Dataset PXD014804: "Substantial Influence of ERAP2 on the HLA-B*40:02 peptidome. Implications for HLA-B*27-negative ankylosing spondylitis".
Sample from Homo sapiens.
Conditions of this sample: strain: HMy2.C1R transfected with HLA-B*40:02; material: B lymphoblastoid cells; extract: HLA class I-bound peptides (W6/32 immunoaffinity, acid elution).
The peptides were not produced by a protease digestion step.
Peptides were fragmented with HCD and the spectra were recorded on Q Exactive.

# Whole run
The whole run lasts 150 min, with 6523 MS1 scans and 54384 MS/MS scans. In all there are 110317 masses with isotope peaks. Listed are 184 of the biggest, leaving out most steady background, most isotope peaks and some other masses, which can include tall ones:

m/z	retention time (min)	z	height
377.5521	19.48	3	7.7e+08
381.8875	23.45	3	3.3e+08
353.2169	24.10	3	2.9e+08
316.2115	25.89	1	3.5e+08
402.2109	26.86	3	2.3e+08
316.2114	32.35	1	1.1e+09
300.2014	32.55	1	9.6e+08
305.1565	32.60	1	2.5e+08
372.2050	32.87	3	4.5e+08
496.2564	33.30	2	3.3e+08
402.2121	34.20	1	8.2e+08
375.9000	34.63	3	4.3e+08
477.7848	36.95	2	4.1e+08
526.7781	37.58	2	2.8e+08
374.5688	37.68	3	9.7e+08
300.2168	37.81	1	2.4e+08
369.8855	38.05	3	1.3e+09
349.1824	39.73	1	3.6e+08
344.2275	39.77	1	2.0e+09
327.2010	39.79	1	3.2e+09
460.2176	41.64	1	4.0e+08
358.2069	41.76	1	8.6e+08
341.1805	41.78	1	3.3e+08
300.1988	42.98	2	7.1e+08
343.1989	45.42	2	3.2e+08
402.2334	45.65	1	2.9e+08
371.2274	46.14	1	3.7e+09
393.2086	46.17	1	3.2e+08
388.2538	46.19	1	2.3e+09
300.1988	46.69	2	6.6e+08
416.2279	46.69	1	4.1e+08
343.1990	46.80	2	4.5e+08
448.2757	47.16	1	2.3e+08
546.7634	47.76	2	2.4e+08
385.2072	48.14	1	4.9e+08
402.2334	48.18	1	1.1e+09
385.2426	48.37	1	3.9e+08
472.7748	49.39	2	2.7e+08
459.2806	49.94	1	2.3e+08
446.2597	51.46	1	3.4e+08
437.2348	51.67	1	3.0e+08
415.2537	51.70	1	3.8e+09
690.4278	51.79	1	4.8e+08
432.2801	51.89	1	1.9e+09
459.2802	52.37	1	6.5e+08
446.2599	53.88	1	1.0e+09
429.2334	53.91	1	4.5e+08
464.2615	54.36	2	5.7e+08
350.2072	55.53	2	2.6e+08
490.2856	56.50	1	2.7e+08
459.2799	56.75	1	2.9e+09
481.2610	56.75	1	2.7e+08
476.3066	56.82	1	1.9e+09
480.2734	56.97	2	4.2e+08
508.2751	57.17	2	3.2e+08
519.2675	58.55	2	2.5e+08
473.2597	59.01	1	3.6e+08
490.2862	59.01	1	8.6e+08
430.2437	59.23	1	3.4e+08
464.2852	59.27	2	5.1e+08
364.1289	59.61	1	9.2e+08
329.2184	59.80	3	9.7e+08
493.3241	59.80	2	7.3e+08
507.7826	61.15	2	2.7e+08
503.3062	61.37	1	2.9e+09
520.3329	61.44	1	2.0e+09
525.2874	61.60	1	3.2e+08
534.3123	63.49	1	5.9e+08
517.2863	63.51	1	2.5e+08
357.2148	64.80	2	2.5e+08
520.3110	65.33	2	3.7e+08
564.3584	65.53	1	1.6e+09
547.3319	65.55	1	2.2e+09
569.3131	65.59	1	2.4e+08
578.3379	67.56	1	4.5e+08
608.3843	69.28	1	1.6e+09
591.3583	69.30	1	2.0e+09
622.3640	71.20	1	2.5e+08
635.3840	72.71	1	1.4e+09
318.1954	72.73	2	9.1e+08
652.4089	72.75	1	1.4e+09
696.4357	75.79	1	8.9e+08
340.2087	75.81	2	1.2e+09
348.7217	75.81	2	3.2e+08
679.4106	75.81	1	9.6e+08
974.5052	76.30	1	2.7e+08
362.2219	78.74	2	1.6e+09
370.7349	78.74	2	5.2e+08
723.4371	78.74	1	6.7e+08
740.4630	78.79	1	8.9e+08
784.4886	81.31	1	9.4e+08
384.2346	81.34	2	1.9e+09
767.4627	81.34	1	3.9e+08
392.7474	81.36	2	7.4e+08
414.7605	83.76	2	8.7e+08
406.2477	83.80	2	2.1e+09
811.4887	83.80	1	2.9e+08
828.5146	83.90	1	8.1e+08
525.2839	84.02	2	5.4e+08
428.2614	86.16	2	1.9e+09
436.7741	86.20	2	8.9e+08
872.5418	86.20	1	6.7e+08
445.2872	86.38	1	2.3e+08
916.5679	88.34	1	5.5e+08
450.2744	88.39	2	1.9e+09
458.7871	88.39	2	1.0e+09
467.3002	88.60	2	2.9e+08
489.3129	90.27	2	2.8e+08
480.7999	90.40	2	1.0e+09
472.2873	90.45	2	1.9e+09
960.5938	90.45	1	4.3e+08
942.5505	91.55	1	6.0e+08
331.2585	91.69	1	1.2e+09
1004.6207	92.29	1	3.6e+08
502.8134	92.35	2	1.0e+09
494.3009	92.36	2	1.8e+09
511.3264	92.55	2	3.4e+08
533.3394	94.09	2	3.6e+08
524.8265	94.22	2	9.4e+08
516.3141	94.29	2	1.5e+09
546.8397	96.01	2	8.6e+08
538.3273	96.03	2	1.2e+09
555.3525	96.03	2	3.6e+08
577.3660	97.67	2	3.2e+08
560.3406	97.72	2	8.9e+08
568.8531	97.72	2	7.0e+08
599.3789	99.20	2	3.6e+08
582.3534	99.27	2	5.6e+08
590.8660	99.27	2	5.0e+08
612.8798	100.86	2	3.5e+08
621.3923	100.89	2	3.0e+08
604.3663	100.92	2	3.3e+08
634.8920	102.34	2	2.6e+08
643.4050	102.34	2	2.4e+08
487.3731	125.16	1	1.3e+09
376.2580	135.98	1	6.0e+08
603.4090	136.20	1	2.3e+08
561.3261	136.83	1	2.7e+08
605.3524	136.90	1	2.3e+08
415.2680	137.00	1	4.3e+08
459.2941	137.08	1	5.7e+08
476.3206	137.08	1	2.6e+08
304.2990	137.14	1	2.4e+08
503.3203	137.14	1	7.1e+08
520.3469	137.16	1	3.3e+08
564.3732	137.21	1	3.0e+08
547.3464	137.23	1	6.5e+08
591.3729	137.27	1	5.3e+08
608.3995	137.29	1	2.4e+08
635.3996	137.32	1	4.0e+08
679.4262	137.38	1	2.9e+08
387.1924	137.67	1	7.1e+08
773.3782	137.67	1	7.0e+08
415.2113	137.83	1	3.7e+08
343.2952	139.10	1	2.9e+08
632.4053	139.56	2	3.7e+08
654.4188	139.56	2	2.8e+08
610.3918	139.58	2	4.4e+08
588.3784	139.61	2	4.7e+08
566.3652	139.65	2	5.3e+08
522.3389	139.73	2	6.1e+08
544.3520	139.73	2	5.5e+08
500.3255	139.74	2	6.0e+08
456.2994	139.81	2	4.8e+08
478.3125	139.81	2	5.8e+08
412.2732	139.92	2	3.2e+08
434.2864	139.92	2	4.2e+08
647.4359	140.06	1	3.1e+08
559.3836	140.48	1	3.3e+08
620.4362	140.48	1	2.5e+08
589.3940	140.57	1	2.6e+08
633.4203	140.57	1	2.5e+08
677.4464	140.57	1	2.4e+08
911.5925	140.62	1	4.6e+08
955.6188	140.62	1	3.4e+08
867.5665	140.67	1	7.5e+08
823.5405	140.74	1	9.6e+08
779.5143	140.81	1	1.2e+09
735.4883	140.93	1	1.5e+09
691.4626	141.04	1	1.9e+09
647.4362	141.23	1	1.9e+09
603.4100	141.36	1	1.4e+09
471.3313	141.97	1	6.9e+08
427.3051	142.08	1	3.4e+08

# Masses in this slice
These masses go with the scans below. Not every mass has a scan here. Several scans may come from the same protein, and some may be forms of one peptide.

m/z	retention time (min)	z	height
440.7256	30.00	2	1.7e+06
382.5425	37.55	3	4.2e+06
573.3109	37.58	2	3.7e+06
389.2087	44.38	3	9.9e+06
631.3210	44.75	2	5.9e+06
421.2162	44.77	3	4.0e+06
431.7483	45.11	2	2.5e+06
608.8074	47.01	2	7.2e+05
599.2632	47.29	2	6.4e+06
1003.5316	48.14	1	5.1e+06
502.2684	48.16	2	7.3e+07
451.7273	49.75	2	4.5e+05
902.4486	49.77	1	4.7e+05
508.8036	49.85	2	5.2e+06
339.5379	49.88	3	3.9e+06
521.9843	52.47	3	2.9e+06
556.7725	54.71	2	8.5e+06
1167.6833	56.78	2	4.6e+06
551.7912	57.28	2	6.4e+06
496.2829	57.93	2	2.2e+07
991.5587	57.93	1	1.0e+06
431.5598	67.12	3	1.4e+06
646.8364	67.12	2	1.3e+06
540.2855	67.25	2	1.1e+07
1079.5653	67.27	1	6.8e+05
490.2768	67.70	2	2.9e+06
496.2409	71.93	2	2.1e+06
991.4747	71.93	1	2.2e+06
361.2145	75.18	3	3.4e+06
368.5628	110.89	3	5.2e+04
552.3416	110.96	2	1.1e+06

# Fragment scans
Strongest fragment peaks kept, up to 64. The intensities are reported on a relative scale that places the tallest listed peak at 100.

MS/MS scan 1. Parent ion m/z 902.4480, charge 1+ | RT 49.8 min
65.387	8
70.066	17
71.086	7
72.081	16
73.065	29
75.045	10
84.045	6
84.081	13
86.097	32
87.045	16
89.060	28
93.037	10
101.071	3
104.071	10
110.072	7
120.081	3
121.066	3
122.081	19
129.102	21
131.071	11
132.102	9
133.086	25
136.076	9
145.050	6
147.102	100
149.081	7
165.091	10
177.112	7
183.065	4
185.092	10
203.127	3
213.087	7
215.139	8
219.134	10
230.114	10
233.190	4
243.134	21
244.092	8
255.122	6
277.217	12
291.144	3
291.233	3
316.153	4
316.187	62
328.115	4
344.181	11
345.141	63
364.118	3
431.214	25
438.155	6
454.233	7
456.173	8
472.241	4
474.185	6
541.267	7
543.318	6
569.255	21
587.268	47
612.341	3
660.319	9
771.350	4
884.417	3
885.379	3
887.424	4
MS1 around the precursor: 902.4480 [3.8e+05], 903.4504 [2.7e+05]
Fragment annotation:
internal-TQD: 345.141
y3: 316.187
b5: 587.268
L/I immonium: 86.097
y4: 431.214
b5-H2O: 569.255
b2: 243.134
P immonium: 70.066
b3: 344.181
y2: 219.134
y1: 132.102
y6: 660.319
a2: 215.139
b4-H2O: 454.233
y5-H2O: 541.267
E-H2O immonium: 84.045
internal-ETQD: 474.185
b4: 472.241
b7: 771.350
Q immonium: 101.071
Proposed sequence: IETQDPSL 0.99

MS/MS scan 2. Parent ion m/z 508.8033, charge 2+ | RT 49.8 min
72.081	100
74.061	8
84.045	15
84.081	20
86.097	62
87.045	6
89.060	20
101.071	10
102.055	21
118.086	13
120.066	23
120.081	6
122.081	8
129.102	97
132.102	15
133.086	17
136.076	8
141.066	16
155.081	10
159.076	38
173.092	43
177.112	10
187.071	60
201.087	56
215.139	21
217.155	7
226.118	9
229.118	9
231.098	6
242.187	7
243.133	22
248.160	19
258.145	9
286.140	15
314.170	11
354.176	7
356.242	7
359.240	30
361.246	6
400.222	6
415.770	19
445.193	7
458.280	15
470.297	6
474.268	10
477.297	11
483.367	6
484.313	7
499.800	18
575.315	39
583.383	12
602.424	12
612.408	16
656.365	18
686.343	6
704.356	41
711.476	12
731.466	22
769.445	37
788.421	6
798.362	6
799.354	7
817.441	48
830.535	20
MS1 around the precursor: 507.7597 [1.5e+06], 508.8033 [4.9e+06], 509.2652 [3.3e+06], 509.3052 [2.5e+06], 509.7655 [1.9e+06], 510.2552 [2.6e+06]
Fragment annotation:
V immonium: 72.081
L/I immonium: 86.097
b2: 187.071
a2: 159.076
b7: 769.445
y1: 120.066
y6: 731.466
y1-H2O: 102.055
y7: 830.535
K-NH3 immonium: 84.081
y7++: 415.770
y2: 248.160
b6: 656.365
precursor-H2O++: 499.800
E-H2O immonium: 84.045
b3: 286.140
y5: 602.424
a3: 258.145
T immonium: 74.061
internal-EKLL: 484.313
internal-KLLK: 483.367
y3: 361.246
internal-VEKL: 470.297
Proposed sequence: GEVEKLLKT 0.99

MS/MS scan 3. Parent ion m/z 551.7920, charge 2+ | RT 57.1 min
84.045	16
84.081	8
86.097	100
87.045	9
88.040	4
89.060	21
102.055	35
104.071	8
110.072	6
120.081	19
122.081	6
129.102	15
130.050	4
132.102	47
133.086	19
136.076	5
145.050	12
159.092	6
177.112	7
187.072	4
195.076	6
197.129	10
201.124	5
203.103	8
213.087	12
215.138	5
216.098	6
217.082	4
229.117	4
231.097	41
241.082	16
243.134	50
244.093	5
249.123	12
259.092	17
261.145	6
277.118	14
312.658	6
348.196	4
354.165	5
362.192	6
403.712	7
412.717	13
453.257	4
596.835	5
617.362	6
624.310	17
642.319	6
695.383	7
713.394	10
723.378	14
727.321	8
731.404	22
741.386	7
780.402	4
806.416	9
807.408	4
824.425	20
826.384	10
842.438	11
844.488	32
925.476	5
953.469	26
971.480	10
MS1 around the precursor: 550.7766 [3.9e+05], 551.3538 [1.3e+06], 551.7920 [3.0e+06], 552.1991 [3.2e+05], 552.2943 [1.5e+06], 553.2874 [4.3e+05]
Fragment annotation:
L/I immonium: 86.097
y2-H2O: 243.134
y1: 132.102
a2: 231.097
a1: 102.055
y7: 844.488
b8-H2O: 953.469
y6: 731.404
b7-H2O: 824.425
b2: 259.092
b5-H2O: 624.310
E-H2O immonium: 84.045
b2-H2O: 241.082
b6-H2O: 723.378
b7-H2O++: 412.717
b7: 842.438
y6-H2O: 713.394
b8: 971.480
b6: 741.386
y5: 617.362
b5: 642.319
y2: 261.145
b5-H2O++: 312.658
y3: 362.192
internal-VT: 201.124
b3-H2O: 354.165
Proposed sequence: EELNRVTEL 0.99

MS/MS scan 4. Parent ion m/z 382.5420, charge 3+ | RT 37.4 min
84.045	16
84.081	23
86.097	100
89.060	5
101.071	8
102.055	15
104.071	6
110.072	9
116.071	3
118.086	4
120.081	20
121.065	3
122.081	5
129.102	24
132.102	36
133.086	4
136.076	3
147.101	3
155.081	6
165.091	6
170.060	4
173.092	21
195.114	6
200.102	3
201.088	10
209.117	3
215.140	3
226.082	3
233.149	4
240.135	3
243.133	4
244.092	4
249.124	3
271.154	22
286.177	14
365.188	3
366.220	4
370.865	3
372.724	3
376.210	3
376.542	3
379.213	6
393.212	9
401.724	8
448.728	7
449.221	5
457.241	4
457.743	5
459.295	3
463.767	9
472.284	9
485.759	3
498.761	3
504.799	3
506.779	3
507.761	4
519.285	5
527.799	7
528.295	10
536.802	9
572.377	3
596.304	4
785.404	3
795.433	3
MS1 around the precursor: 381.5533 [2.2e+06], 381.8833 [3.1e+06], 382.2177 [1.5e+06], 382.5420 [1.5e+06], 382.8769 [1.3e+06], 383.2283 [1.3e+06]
Fragment annotation:
L/I immonium: 86.097
y1: 132.102
K-NH3 immonium: 84.081
E-H2O immonium: 84.045
E immonium: 102.055
b6++: 393.212
Q immonium: 101.071
b7-NH3++: 448.728
b7++: 457.241
y2: 233.149
b8++: 507.761
b2-NH3++: 121.065
precursor-H2O+++: 376.542
b2-H2O: 240.135
b8-H2O++: 498.761
y2-H2O: 215.140
Proposed sequence: KEREEIQTL 0.90

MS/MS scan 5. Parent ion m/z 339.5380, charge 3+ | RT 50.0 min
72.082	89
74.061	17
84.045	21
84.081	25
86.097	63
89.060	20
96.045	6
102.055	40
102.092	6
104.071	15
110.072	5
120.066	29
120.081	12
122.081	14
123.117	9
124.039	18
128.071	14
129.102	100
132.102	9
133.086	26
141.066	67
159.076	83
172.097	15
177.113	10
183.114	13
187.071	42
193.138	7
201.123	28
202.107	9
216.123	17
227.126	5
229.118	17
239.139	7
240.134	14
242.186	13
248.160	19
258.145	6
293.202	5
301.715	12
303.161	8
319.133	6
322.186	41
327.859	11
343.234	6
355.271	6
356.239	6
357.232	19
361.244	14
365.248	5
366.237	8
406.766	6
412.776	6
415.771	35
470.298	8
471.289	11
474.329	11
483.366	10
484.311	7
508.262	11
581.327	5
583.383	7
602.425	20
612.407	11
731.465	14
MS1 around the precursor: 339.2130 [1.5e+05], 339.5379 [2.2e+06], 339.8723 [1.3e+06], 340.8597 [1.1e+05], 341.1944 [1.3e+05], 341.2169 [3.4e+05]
Same neutral mass as scan 2, at another charge and at about the same time. The peaks in common include scan 2's b2, y1, y2, y3, y5, y6 and y7++.
Fragment annotation:
V immonium: 72.082
a2: 159.076
L/I immonium: 86.097
b2: 187.071
y1-H2O: 102.055
y7++: 415.771
y1: 120.066
internal-EV-CO: 201.123
K-NH3 immonium: 84.081
E-H2O immonium: 84.045
y5: 602.425
y2: 248.160
y6-H2O++: 357.232
T immonium: 74.061
internal-EV: 229.118
y3: 361.244
y6: 731.465
internal-KL: 242.186
y5++: 301.715
y8-H2O++: 471.289
y4: 474.329
internal-KLLK: 483.366
y6++: 366.237
internal-VEKL: 470.298
internal-EKLL: 484.311
y3-H2O: 343.234
internal-KLL: 355.271
y7-H2O++: 406.766
a3: 258.145
y5-NH3++: 293.202
Proposed sequence: GEVEKLLKT 0.99

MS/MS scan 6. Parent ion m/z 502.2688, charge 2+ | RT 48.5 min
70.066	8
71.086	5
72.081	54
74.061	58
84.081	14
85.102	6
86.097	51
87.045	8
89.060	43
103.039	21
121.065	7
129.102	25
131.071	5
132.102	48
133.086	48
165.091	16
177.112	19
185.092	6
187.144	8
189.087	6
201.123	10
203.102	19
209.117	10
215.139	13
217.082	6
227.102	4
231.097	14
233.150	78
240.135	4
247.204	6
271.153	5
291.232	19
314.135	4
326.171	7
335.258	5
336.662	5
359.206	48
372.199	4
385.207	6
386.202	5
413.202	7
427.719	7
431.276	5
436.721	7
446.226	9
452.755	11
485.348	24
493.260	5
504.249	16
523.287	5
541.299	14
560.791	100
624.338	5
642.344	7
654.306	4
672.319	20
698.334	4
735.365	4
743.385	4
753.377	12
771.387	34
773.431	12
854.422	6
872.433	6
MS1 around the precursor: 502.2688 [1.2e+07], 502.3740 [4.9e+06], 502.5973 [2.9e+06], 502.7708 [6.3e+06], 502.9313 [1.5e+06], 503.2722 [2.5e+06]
Fragment annotation:
y2: 233.150
a1: 74.061
V immonium: 72.081
L/I immonium: 86.097
y1: 132.102
b7: 771.387
b6: 672.319
a2: 203.102
b2: 231.097
K-NH3 immonium: 84.081
y2-H2O: 215.139
b7-H2O: 753.377
internal-VT: 201.123
b4: 446.226
P immonium: 70.066
internal-SPEV: 413.202
b8-H2O++: 427.719
b8++: 436.721
internal-PEV: 326.171
b8: 872.433
b8-H2O: 854.422
internal-SP: 185.092
b7++: 386.202
b6++: 336.662
precursor-H2O++: 493.260
internal-PE: 227.102
internal-SPE: 314.135
b6-H2O: 654.306
Proposed sequence: TEKSPEVTL 0.99

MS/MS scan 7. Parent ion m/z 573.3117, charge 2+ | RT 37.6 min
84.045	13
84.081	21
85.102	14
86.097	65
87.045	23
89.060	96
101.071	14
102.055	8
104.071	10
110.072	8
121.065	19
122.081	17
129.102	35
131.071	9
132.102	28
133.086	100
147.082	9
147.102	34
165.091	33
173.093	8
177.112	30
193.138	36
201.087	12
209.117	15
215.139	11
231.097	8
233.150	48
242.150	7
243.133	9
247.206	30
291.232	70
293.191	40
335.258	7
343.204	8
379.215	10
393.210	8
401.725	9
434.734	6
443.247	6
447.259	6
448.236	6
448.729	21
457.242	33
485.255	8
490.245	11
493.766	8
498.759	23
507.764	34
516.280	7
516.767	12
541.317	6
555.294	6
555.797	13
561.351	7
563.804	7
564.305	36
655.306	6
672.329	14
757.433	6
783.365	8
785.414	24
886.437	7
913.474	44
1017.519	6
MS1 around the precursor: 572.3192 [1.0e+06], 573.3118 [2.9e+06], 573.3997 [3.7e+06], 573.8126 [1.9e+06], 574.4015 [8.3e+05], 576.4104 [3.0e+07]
Same neutral mass as scan 4, at another charge and at about the same time. Recurring here: that scan's b6++, b7++, b8++, y1 and y2.
Fragment annotation:
L/I immonium: 86.097
y2: 233.150
b7: 913.474
precursor-H2O++: 564.305
b8++: 507.764
b7++: 457.242
y1: 132.102
b6: 785.414
b8-H2O++: 498.759
b7-NH3++: 448.729
K-NH3 immonium: 84.081
b5: 672.329
Q immonium: 101.071
E-H2O immonium: 84.045
y2-H2O: 215.139
E immonium: 102.055
b6++: 393.210
y8: 1017.519
b5-NH3: 655.306
b7-H2O++: 448.236
Proposed sequence: KEREEIQTL 0.99

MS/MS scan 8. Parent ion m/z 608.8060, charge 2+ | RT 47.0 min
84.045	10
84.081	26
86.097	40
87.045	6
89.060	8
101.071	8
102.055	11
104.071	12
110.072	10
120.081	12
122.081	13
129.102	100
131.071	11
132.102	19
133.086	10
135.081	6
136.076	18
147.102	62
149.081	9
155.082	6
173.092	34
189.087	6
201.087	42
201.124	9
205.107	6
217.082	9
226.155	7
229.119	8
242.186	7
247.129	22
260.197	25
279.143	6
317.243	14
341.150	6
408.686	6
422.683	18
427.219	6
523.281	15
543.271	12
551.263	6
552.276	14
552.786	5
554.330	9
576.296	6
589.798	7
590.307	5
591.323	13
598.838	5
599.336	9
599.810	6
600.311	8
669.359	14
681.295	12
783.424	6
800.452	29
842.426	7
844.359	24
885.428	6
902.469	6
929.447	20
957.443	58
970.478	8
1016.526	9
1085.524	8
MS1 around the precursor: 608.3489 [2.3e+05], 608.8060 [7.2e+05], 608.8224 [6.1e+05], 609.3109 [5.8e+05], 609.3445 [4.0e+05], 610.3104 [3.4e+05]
Fragment annotation:
b2: 201.087
L/I immonium: 86.097
a2: 173.092
y7: 800.452
K-NH3 immonium: 84.081
y2: 247.129
y1: 132.102
internal-PKTVQD: 669.359
E immonium: 102.055
E-H2O immonium: 84.045
y9: 1016.526
internal-PKTVQ: 554.330
b9: 970.478
y2-H2O: 229.119
Q immonium: 101.071
b8: 842.426
y7-NH3: 783.424
Proposed sequence: AETDPKTVQDL 0.99

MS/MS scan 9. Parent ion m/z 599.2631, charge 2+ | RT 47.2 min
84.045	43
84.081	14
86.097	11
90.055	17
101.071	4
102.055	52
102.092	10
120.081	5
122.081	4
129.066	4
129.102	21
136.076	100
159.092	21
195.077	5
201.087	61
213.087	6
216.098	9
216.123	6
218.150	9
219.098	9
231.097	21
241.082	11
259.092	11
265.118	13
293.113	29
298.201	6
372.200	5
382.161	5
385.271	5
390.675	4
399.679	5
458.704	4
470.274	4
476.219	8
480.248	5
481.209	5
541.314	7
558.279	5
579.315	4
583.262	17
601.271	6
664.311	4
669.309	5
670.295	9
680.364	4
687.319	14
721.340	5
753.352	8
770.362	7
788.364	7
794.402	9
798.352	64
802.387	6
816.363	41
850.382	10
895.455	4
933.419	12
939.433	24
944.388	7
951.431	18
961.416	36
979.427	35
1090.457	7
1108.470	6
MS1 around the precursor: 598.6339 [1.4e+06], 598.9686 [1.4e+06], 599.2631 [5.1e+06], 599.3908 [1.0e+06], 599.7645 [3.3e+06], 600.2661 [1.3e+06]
Fragment annotation:
Y immonium: 136.076
b6-H2O: 798.352
y2-H2O: 201.087
a1: 102.055
E-H2O immonium: 84.045
b6: 816.363
b7-H2O: 961.416
b7: 979.427
internal-YE: 293.113
y7: 939.433
W immonium: 159.092
a2: 231.097
a7: 951.431
b4-H2O: 583.262
y1: 90.055
internal-YE-CO: 265.118
b2-H2O: 241.082
b2: 259.092
y2: 219.098
internal-SQ: 216.098
b5-H2O: 670.295
y6: 753.352
a6: 788.364
b8-H2O: 1090.457
b8: 1108.470
b4: 601.271
y3: 382.161
internal-RSQ: 372.200
internal-WRSQ: 558.279
b7-H2O++: 481.209
b6-H2O++: 399.679
Q immonium: 101.071
Proposed sequence: EEWRSQYEA 0.99

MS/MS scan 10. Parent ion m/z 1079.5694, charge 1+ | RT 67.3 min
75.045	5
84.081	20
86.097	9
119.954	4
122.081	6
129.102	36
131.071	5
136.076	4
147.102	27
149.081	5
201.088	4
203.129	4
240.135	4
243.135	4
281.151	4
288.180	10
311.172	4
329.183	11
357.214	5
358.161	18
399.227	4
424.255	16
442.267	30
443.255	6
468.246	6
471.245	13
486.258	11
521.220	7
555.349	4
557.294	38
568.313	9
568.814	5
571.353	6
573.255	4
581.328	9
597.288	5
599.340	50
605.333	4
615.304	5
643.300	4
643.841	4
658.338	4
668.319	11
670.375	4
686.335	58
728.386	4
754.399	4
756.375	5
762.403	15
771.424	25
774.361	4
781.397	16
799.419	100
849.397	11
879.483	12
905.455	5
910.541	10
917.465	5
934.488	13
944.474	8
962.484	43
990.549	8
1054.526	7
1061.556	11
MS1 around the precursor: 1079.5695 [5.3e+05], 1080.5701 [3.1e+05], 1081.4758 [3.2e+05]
Fragment annotation:
b7: 799.419
b6: 686.335
b8: 962.484
b5: 557.294
b4: 442.267
a7: 771.424
K-NH3 immonium: 84.081
internal-LDE: 358.161
b4-H2O: 424.255
internal-LDEI: 471.245
a8: 934.488
y7: 879.483
b3: 329.183
precursor-H2O: 1061.556
internal-EKLD: 486.258
L/I immonium: 86.097
b8-H2O: 944.474
internal-KLD: 357.214
a6: 658.338
internal-EI: 243.135
y2: 281.151
Y immonium: 136.076
b2: 201.088
Proposed sequence: AEKLDEIYV 0.90

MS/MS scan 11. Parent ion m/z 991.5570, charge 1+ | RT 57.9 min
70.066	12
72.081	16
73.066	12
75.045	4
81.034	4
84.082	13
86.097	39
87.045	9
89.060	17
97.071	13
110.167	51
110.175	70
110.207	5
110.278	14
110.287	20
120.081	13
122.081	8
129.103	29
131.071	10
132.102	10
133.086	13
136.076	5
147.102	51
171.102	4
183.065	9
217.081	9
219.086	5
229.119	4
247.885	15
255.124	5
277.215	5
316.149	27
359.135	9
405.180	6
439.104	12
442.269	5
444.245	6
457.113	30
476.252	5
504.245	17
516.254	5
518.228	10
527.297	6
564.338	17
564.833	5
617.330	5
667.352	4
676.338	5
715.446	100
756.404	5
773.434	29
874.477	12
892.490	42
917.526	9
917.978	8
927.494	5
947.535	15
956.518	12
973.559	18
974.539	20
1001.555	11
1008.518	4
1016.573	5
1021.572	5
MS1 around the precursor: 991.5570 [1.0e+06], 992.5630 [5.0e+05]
Fragment annotation:
y7: 715.446
L/I immonium: 86.097
b7: 773.434
precursor-NH3: 974.539
precursor-H2O: 973.559
b5: 504.245
V immonium: 72.081
F immonium: 120.081
b8: 874.477
b4: 405.180
b6: 617.330
b7-NH3: 756.404
a5: 476.252
Proposed sequence: FEGAVIRTV 0.99

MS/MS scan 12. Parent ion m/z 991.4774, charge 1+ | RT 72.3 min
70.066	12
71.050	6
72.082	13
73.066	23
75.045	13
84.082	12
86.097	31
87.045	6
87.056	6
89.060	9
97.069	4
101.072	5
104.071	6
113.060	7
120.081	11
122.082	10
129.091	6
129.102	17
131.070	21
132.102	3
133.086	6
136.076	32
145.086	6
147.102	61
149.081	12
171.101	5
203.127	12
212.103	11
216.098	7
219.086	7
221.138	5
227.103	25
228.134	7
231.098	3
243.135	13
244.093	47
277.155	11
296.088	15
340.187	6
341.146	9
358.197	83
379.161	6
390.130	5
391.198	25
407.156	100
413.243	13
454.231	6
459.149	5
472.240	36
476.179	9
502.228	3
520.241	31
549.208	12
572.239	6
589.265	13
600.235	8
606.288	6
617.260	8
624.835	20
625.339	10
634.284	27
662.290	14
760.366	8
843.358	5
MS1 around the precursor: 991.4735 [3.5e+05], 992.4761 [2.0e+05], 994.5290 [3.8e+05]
Fragment annotation:
b3: 407.156
y3: 358.197
b2: 244.093
y4: 472.240
Y immonium: 136.076
b4: 520.241
L/I immonium: 86.097
b5: 634.284
internal-YLN: 391.198
internal-PE: 227.103
y2-H2O: 243.135
P immonium: 70.066
internal-YL: 277.155
internal-NP: 212.103
internal-NPE: 341.146
b5-NH3: 617.260
internal-LN: 228.134
a2: 216.098
y3-H2O: 340.187
y4-H2O: 454.231
a3: 379.161
a1: 87.056
a5: 606.288
b7-NH3: 843.358
y1: 132.102
b4-H2O: 502.228
Proposed sequence: NEYLNPEL 0.99

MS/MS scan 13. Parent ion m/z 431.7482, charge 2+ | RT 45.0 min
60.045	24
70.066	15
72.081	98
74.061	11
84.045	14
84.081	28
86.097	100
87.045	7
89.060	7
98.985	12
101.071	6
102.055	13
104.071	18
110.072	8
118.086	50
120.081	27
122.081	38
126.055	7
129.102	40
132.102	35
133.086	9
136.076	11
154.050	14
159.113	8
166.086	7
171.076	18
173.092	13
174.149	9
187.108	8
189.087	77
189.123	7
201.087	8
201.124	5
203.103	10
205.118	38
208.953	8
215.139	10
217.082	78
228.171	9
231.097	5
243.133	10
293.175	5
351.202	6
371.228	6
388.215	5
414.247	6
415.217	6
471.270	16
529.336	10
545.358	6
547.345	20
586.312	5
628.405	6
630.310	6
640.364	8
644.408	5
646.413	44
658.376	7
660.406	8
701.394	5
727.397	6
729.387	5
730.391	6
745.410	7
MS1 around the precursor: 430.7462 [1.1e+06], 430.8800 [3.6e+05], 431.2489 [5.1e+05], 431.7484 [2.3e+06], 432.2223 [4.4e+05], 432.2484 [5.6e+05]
Fragment annotation:
L/I immonium: 86.097
V immonium: 72.081
b2: 217.082
a2: 189.087
y1: 118.086
y6: 646.413
y2: 205.118
K-NH3 immonium: 84.081
a1: 60.045
y5: 547.345
E-H2O immonium: 84.045
E immonium: 102.055
T immonium: 74.061
internal-TL: 215.139
y5-H2O: 529.336
internal-VK: 228.171
b6-H2O: 640.364
y2-H2O: 187.108
b6: 658.376
b7: 745.410
y6-H2O: 628.405
b7-H2O: 727.397
internal-LS: 201.124
Proposed sequence: SEVKTLSV 0.99

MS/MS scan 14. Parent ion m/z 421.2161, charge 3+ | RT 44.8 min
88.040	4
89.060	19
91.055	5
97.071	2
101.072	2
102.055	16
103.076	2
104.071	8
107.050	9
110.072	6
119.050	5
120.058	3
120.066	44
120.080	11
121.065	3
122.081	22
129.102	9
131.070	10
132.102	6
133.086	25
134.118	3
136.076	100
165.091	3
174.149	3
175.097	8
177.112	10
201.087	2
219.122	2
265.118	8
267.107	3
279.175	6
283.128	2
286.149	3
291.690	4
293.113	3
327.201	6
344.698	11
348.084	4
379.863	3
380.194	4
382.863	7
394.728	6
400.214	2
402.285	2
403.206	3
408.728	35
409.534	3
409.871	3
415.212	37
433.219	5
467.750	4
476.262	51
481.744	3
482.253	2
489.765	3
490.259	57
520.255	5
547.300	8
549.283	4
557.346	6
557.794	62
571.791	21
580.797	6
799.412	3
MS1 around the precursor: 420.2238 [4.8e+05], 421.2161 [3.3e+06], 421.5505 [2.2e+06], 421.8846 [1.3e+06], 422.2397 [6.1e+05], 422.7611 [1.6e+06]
Fragment annotation:
Y immonium: 136.076
b7++: 490.259
y1: 120.066
y6++: 415.212
b6++: 408.728
b8++: 571.791
y1-H2O: 102.055
F immonium: 120.080
b5++: 344.698
internal-VRQY: 547.300
y2-H2O: 265.118
b3: 433.219
b7-NH3++: 481.744
b2: 286.149
b6-NH3: 799.412
b6-NH3++: 400.214
y2: 283.128
Q immonium: 101.072
Proposed sequence: REFVRQYYT 0.99

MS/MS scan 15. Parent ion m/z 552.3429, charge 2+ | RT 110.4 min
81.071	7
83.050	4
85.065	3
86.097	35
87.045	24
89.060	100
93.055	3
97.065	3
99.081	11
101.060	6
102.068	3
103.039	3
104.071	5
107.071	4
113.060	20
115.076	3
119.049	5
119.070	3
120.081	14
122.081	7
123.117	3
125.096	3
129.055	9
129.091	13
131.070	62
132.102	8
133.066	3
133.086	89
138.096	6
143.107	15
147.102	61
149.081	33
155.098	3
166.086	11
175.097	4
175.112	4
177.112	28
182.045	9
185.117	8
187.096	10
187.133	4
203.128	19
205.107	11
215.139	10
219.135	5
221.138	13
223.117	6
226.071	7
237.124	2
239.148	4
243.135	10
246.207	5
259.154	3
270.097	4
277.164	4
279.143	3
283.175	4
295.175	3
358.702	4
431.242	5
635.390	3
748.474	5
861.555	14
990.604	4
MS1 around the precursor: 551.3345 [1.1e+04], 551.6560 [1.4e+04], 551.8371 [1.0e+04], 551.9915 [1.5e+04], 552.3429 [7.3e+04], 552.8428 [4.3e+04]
Fragment annotation:
L/I immonium: 86.097
F immonium: 120.081
y7: 861.555
a2: 215.139
b2: 243.135
y1: 132.102
y6: 748.474
y2: 219.135
y8: 990.604
y5: 635.390
Proposed sequence: IEIIRFLSL 0.90

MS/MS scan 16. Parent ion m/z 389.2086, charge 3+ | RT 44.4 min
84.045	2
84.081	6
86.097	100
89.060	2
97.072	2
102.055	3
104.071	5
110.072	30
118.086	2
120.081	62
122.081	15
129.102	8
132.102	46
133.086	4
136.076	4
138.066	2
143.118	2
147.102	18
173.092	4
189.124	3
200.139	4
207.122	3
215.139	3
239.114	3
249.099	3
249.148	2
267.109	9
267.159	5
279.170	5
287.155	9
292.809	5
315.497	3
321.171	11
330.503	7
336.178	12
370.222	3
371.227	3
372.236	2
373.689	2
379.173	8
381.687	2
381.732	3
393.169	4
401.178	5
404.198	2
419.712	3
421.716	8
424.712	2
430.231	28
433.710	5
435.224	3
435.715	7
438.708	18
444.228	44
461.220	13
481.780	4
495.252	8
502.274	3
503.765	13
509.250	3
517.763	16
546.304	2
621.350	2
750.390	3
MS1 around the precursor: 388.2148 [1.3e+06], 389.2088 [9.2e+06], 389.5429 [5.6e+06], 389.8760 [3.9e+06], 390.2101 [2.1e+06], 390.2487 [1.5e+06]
Fragment annotation:
L/I immonium: 86.097
F immonium: 120.081
y1: 132.102
b7++: 444.228
H immonium: 110.072
b8++: 517.763
b2: 267.109
b6-NH3++: 379.173
b7-NH3++: 435.715
K-NH3 immonium: 84.081
y2: 279.170
E immonium: 102.055
b8-NH3++: 509.250
a2: 239.114
b7-H2O++: 435.224
b2-H2O: 249.099
E-H2O immonium: 84.045
Proposed sequence: HEKQHNIFL 0.85

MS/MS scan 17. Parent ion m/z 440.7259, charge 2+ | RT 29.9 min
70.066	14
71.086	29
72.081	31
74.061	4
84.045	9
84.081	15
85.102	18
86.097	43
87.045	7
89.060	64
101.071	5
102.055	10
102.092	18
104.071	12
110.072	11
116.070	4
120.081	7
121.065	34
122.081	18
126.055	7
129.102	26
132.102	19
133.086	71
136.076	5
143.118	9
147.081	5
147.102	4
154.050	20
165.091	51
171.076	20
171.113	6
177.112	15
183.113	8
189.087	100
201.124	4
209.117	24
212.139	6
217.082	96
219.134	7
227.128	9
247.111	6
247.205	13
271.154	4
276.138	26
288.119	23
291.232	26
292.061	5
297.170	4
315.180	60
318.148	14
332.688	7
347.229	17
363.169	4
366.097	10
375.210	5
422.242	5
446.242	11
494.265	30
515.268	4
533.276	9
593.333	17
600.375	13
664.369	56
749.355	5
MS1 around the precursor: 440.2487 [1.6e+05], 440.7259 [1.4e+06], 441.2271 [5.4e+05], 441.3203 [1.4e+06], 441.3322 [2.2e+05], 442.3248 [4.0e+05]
Fragment annotation:
a2: 189.087
b2: 217.082
y6: 664.369
L/I immonium: 86.097
V immonium: 72.081
y4: 494.265
b3: 288.119
y1: 132.102
y3: 347.229
y5: 593.333
K-NH3 immonium: 84.081
internal-AVM[Oxidation]: 318.148
y6-CH4SO: 600.375
internal-AVM[Oxidation]K: 446.242
E immonium: 102.055
E-H2O immonium: 84.045
y6++: 332.688
y2: 219.134
b7: 749.355
y2-H2O: 201.124
y5++: 297.170
internal-M[Oxidation]KS: 363.169
Proposed sequence: SEAVM[Oxidation]KSL 0.99

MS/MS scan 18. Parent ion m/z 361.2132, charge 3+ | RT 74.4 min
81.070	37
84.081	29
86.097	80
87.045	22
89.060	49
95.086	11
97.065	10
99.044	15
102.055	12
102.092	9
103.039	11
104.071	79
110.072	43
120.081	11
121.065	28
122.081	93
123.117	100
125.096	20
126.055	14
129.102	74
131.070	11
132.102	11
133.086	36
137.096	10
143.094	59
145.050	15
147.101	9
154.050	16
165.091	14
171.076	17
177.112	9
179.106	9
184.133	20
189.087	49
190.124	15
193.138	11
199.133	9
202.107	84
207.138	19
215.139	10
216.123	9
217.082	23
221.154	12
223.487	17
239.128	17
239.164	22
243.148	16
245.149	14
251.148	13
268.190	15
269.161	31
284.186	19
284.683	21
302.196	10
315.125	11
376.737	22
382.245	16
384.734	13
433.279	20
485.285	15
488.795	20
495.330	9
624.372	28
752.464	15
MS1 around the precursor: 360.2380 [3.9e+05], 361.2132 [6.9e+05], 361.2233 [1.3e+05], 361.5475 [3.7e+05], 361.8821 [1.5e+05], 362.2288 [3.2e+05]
Fragment annotation:
L/I immonium: 86.097
a2: 189.087
H immonium: 110.072
y2: 269.161
K-NH3 immonium: 84.081
y5: 624.372
b2: 217.082
y6++: 376.737
y8-H2O++: 488.795
y7++: 433.279
y3: 382.245
y6: 752.464
y2-H2O: 251.148
E immonium: 102.055
y1: 132.102
y4: 495.330
Proposed sequence: SEIKEILHL 0.99

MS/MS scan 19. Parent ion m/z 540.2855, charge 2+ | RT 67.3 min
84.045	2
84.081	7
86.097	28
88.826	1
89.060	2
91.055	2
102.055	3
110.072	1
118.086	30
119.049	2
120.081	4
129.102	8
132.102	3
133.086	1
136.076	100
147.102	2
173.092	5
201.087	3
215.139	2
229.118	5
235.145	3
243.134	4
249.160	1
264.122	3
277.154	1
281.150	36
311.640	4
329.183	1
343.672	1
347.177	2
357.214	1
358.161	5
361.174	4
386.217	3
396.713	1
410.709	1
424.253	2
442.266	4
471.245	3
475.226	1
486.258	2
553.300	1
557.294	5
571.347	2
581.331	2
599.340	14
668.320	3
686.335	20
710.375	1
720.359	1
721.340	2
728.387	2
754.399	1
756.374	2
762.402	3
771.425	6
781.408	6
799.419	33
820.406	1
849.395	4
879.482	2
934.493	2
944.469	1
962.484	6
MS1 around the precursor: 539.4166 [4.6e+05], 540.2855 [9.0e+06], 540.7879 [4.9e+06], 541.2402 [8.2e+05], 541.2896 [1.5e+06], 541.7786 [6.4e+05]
The same neutral mass as scan 10, at another charge and at about the same time. The peaks in common include that scan's b3, b4, b5, b6, b7, b8, y2 and y7.
Fragment annotation:
Y immonium: 136.076
y2: 281.150
b7: 799.419
y1: 118.086
L/I immonium: 86.097
b6: 686.335
K-NH3 immonium: 84.081
b7-H2O: 781.408
a7: 771.425
b8: 962.484
internal-LD: 229.118
b5: 557.294
a2: 173.092
internal-LDE: 358.161
internal-EI: 243.134
b4: 442.266
b2: 201.087
internal-LDEI: 471.245
E immonium: 102.055
b6-H2O: 668.320
a8: 934.493
b4-H2O: 424.253
internal-EKLD: 486.258
internal-EI-CO: 215.139
E-H2O immonium: 84.045
y7: 879.482
internal-IY: 277.154
internal-IY-CO: 249.160
b3: 329.183
b6++: 343.672
b8-H2O: 944.469
internal-KLD: 357.214
Proposed sequence: AEKLDEIYV 0.99

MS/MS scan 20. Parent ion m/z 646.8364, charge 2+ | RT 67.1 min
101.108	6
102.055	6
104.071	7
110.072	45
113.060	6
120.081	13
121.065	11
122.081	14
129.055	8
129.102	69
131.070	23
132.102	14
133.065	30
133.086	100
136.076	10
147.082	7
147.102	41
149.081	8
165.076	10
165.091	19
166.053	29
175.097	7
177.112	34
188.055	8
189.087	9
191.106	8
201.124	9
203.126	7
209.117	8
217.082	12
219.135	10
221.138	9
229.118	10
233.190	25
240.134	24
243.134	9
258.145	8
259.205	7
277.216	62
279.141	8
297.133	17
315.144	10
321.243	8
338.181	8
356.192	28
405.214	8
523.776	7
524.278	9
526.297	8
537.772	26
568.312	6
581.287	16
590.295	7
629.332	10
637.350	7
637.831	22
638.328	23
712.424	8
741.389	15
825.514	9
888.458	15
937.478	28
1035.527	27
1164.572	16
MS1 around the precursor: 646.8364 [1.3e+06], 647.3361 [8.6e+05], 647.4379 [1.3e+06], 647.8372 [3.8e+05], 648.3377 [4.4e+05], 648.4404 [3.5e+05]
Fragment annotation:
H immonium: 110.072
y3: 356.192
b8: 937.478
y9: 1035.527
b9++: 537.772
b2-H2O: 240.134
precursor-NH3++: 638.328
precursor-H2O++: 637.831
y10: 1164.572
b10++: 581.287
y8: 888.458
y7: 741.389
y1: 132.102
F immonium: 120.081
y2: 219.135
y2-H2O: 201.124
b3: 405.214
b2: 258.145
y5: 526.297
y3-H2O: 338.181
a1: 101.108
E immonium: 102.055
Proposed sequence: KEFFSQGIHSL 0.99

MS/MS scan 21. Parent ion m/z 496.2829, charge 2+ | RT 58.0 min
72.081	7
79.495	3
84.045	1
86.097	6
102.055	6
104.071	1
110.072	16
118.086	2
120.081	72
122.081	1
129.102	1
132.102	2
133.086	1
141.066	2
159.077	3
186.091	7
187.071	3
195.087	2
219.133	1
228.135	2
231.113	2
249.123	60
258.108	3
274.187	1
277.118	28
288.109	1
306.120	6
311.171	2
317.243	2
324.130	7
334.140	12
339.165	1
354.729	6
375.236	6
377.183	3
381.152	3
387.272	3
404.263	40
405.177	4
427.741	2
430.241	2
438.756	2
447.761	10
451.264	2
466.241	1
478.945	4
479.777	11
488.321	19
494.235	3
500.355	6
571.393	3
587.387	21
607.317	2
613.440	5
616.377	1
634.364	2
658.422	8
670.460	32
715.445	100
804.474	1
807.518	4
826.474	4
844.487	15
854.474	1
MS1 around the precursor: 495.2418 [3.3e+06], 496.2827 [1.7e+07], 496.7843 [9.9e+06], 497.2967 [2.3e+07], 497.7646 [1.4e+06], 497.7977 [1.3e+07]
Fragment annotation:
y7: 715.445
F immonium: 120.081
a2: 249.123
b2: 277.118
y5: 587.387
y4: 488.321
y8: 844.487
b3: 334.140
y6: 658.422
V immonium: 72.081
y3: 375.236
L/I immonium: 86.097
E immonium: 102.055
y8-H2O: 826.474
b4: 405.177
internal-EG: 187.071
a4: 377.183
internal-EG-CO: 159.077
internal-EGA: 258.108
internal-GAV: 228.135
y1: 118.086
E-H2O immonium: 84.045
y2: 219.133
Proposed sequence: FEGAVIRTV 0.99

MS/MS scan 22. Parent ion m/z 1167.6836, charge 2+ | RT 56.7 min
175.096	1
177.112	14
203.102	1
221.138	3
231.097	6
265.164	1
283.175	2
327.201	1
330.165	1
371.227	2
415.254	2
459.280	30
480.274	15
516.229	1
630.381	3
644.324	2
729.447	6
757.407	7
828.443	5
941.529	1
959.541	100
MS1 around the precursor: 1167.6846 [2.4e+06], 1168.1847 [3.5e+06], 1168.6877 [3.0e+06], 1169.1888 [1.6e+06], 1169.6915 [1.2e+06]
Fragment annotation: no assignments
Proposed sequence: no peptide assigned

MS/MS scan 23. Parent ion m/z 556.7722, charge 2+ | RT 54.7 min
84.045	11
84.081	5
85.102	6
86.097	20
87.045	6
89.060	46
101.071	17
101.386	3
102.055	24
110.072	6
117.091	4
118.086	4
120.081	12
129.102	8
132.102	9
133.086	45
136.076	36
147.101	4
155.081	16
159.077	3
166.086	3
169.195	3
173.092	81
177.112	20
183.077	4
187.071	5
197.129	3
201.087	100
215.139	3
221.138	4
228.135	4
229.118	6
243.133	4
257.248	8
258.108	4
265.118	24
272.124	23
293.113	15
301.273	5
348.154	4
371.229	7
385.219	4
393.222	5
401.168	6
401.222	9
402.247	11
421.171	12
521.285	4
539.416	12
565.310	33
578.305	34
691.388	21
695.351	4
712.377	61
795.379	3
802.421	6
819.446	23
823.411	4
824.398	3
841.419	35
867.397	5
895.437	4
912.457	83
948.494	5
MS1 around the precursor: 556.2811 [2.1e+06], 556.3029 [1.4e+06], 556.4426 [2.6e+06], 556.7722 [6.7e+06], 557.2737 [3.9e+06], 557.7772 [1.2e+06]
Fragment annotation:
b2: 201.087
y7: 912.457
a2: 173.092
y5: 712.377
Y immonium: 136.076
y6: 841.419
y4: 565.310
E immonium: 102.055
b3: 272.124
Q immonium: 101.071
F immonium: 120.081
y3: 402.247
E-H2O immonium: 84.045
y2-NH3: 229.118
b4: 401.168
b7: 867.397
y3-NH3: 385.219
y5-NH3: 695.351
y6-H2O: 823.411
y1: 118.086
y7-NH3: 895.437
b2-H2O: 183.077
internal-AEF: 348.154
y2-H2O: 228.135
y6-NH3: 824.398
Proposed sequence: AEAEFYRQV 0.99

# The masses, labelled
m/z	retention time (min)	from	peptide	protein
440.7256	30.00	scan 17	SEAVM[Oxidation]KSL	DNTTIP2
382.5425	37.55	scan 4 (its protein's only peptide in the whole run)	KEREEIQTL	CPAP (rests on one peptide)
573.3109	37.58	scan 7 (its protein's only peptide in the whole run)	KEREEIQTL	CPAP (rests on one peptide)
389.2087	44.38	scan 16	HEKQHNIFL	KIF11
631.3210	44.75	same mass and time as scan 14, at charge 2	REFVRQYYT	G3BP1 (or a close relative)
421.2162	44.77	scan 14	REFVRQYYT	G3BP1 (or a close relative)
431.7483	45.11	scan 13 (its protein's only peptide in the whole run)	SEVKTLSV	RESF1 (rests on one peptide)
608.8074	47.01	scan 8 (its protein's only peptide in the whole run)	AETDPKTVQDL	HSBP1 (rests on one peptide)
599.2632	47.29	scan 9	EEWRSQYEA	TRAF3IP3
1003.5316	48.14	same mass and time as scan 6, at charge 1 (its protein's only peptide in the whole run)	TEKSPEVTL	IL12RB1 (rests on one peptide)
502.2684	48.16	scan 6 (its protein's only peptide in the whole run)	TEKSPEVTL	IL12RB1 (rests on one peptide)
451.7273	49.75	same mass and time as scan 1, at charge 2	IETQDPSL	ASF1B
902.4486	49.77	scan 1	IETQDPSL	ASF1B
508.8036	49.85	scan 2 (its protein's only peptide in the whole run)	GEVEKLLKT	AP1G1 (rests on one peptide)
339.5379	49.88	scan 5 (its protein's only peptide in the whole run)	GEVEKLLKT	AP1G1 (rests on one peptide)
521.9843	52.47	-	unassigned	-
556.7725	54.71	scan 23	AEAEFYRQV	BCOR
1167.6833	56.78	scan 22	unassigned	-
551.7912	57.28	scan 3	EELNRVTEL	KIF11
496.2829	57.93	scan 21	FEGAVIRTV	BMS1
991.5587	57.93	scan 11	FEGAVIRTV	BMS1
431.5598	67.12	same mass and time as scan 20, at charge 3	KEFFSQGIHSL	LTN1
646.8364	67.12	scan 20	KEFFSQGIHSL	LTN1
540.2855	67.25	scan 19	AEKLDEIYV	SYNCRIP
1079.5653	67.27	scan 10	AEKLDEIYV	SYNCRIP
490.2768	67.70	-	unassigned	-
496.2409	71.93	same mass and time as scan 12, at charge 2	NEYLNPEL	ASF1B
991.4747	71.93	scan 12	NEYLNPEL	ASF1B
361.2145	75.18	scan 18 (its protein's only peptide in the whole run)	SEIKEILHL	HEXD (rests on one peptide)
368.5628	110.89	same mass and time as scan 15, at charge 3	IEIIRFLSL	LTN1
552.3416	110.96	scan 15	IEIIRFLSL	LTN1

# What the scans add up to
- Scans 1 and 12: 2 peptides of Histone chaperone ASF1B (ASF1B, Q9NVP2). These scans cover residues 115-122 and 163-170 of its 202 residues.
- Scans 3 and 16: 2 peptides of Kinesin-like protein KIF11 (KIF11, P52732). These scans cover residues 431-439 and 873-881 of its 1056 residues.
- Scans 15 and 20: 2 peptides of E3 ubiquitin-protein ligase listerin (LTN1, O94822). These scans cover residues 1222-1230 and 1308-1318 of its 1766 residues.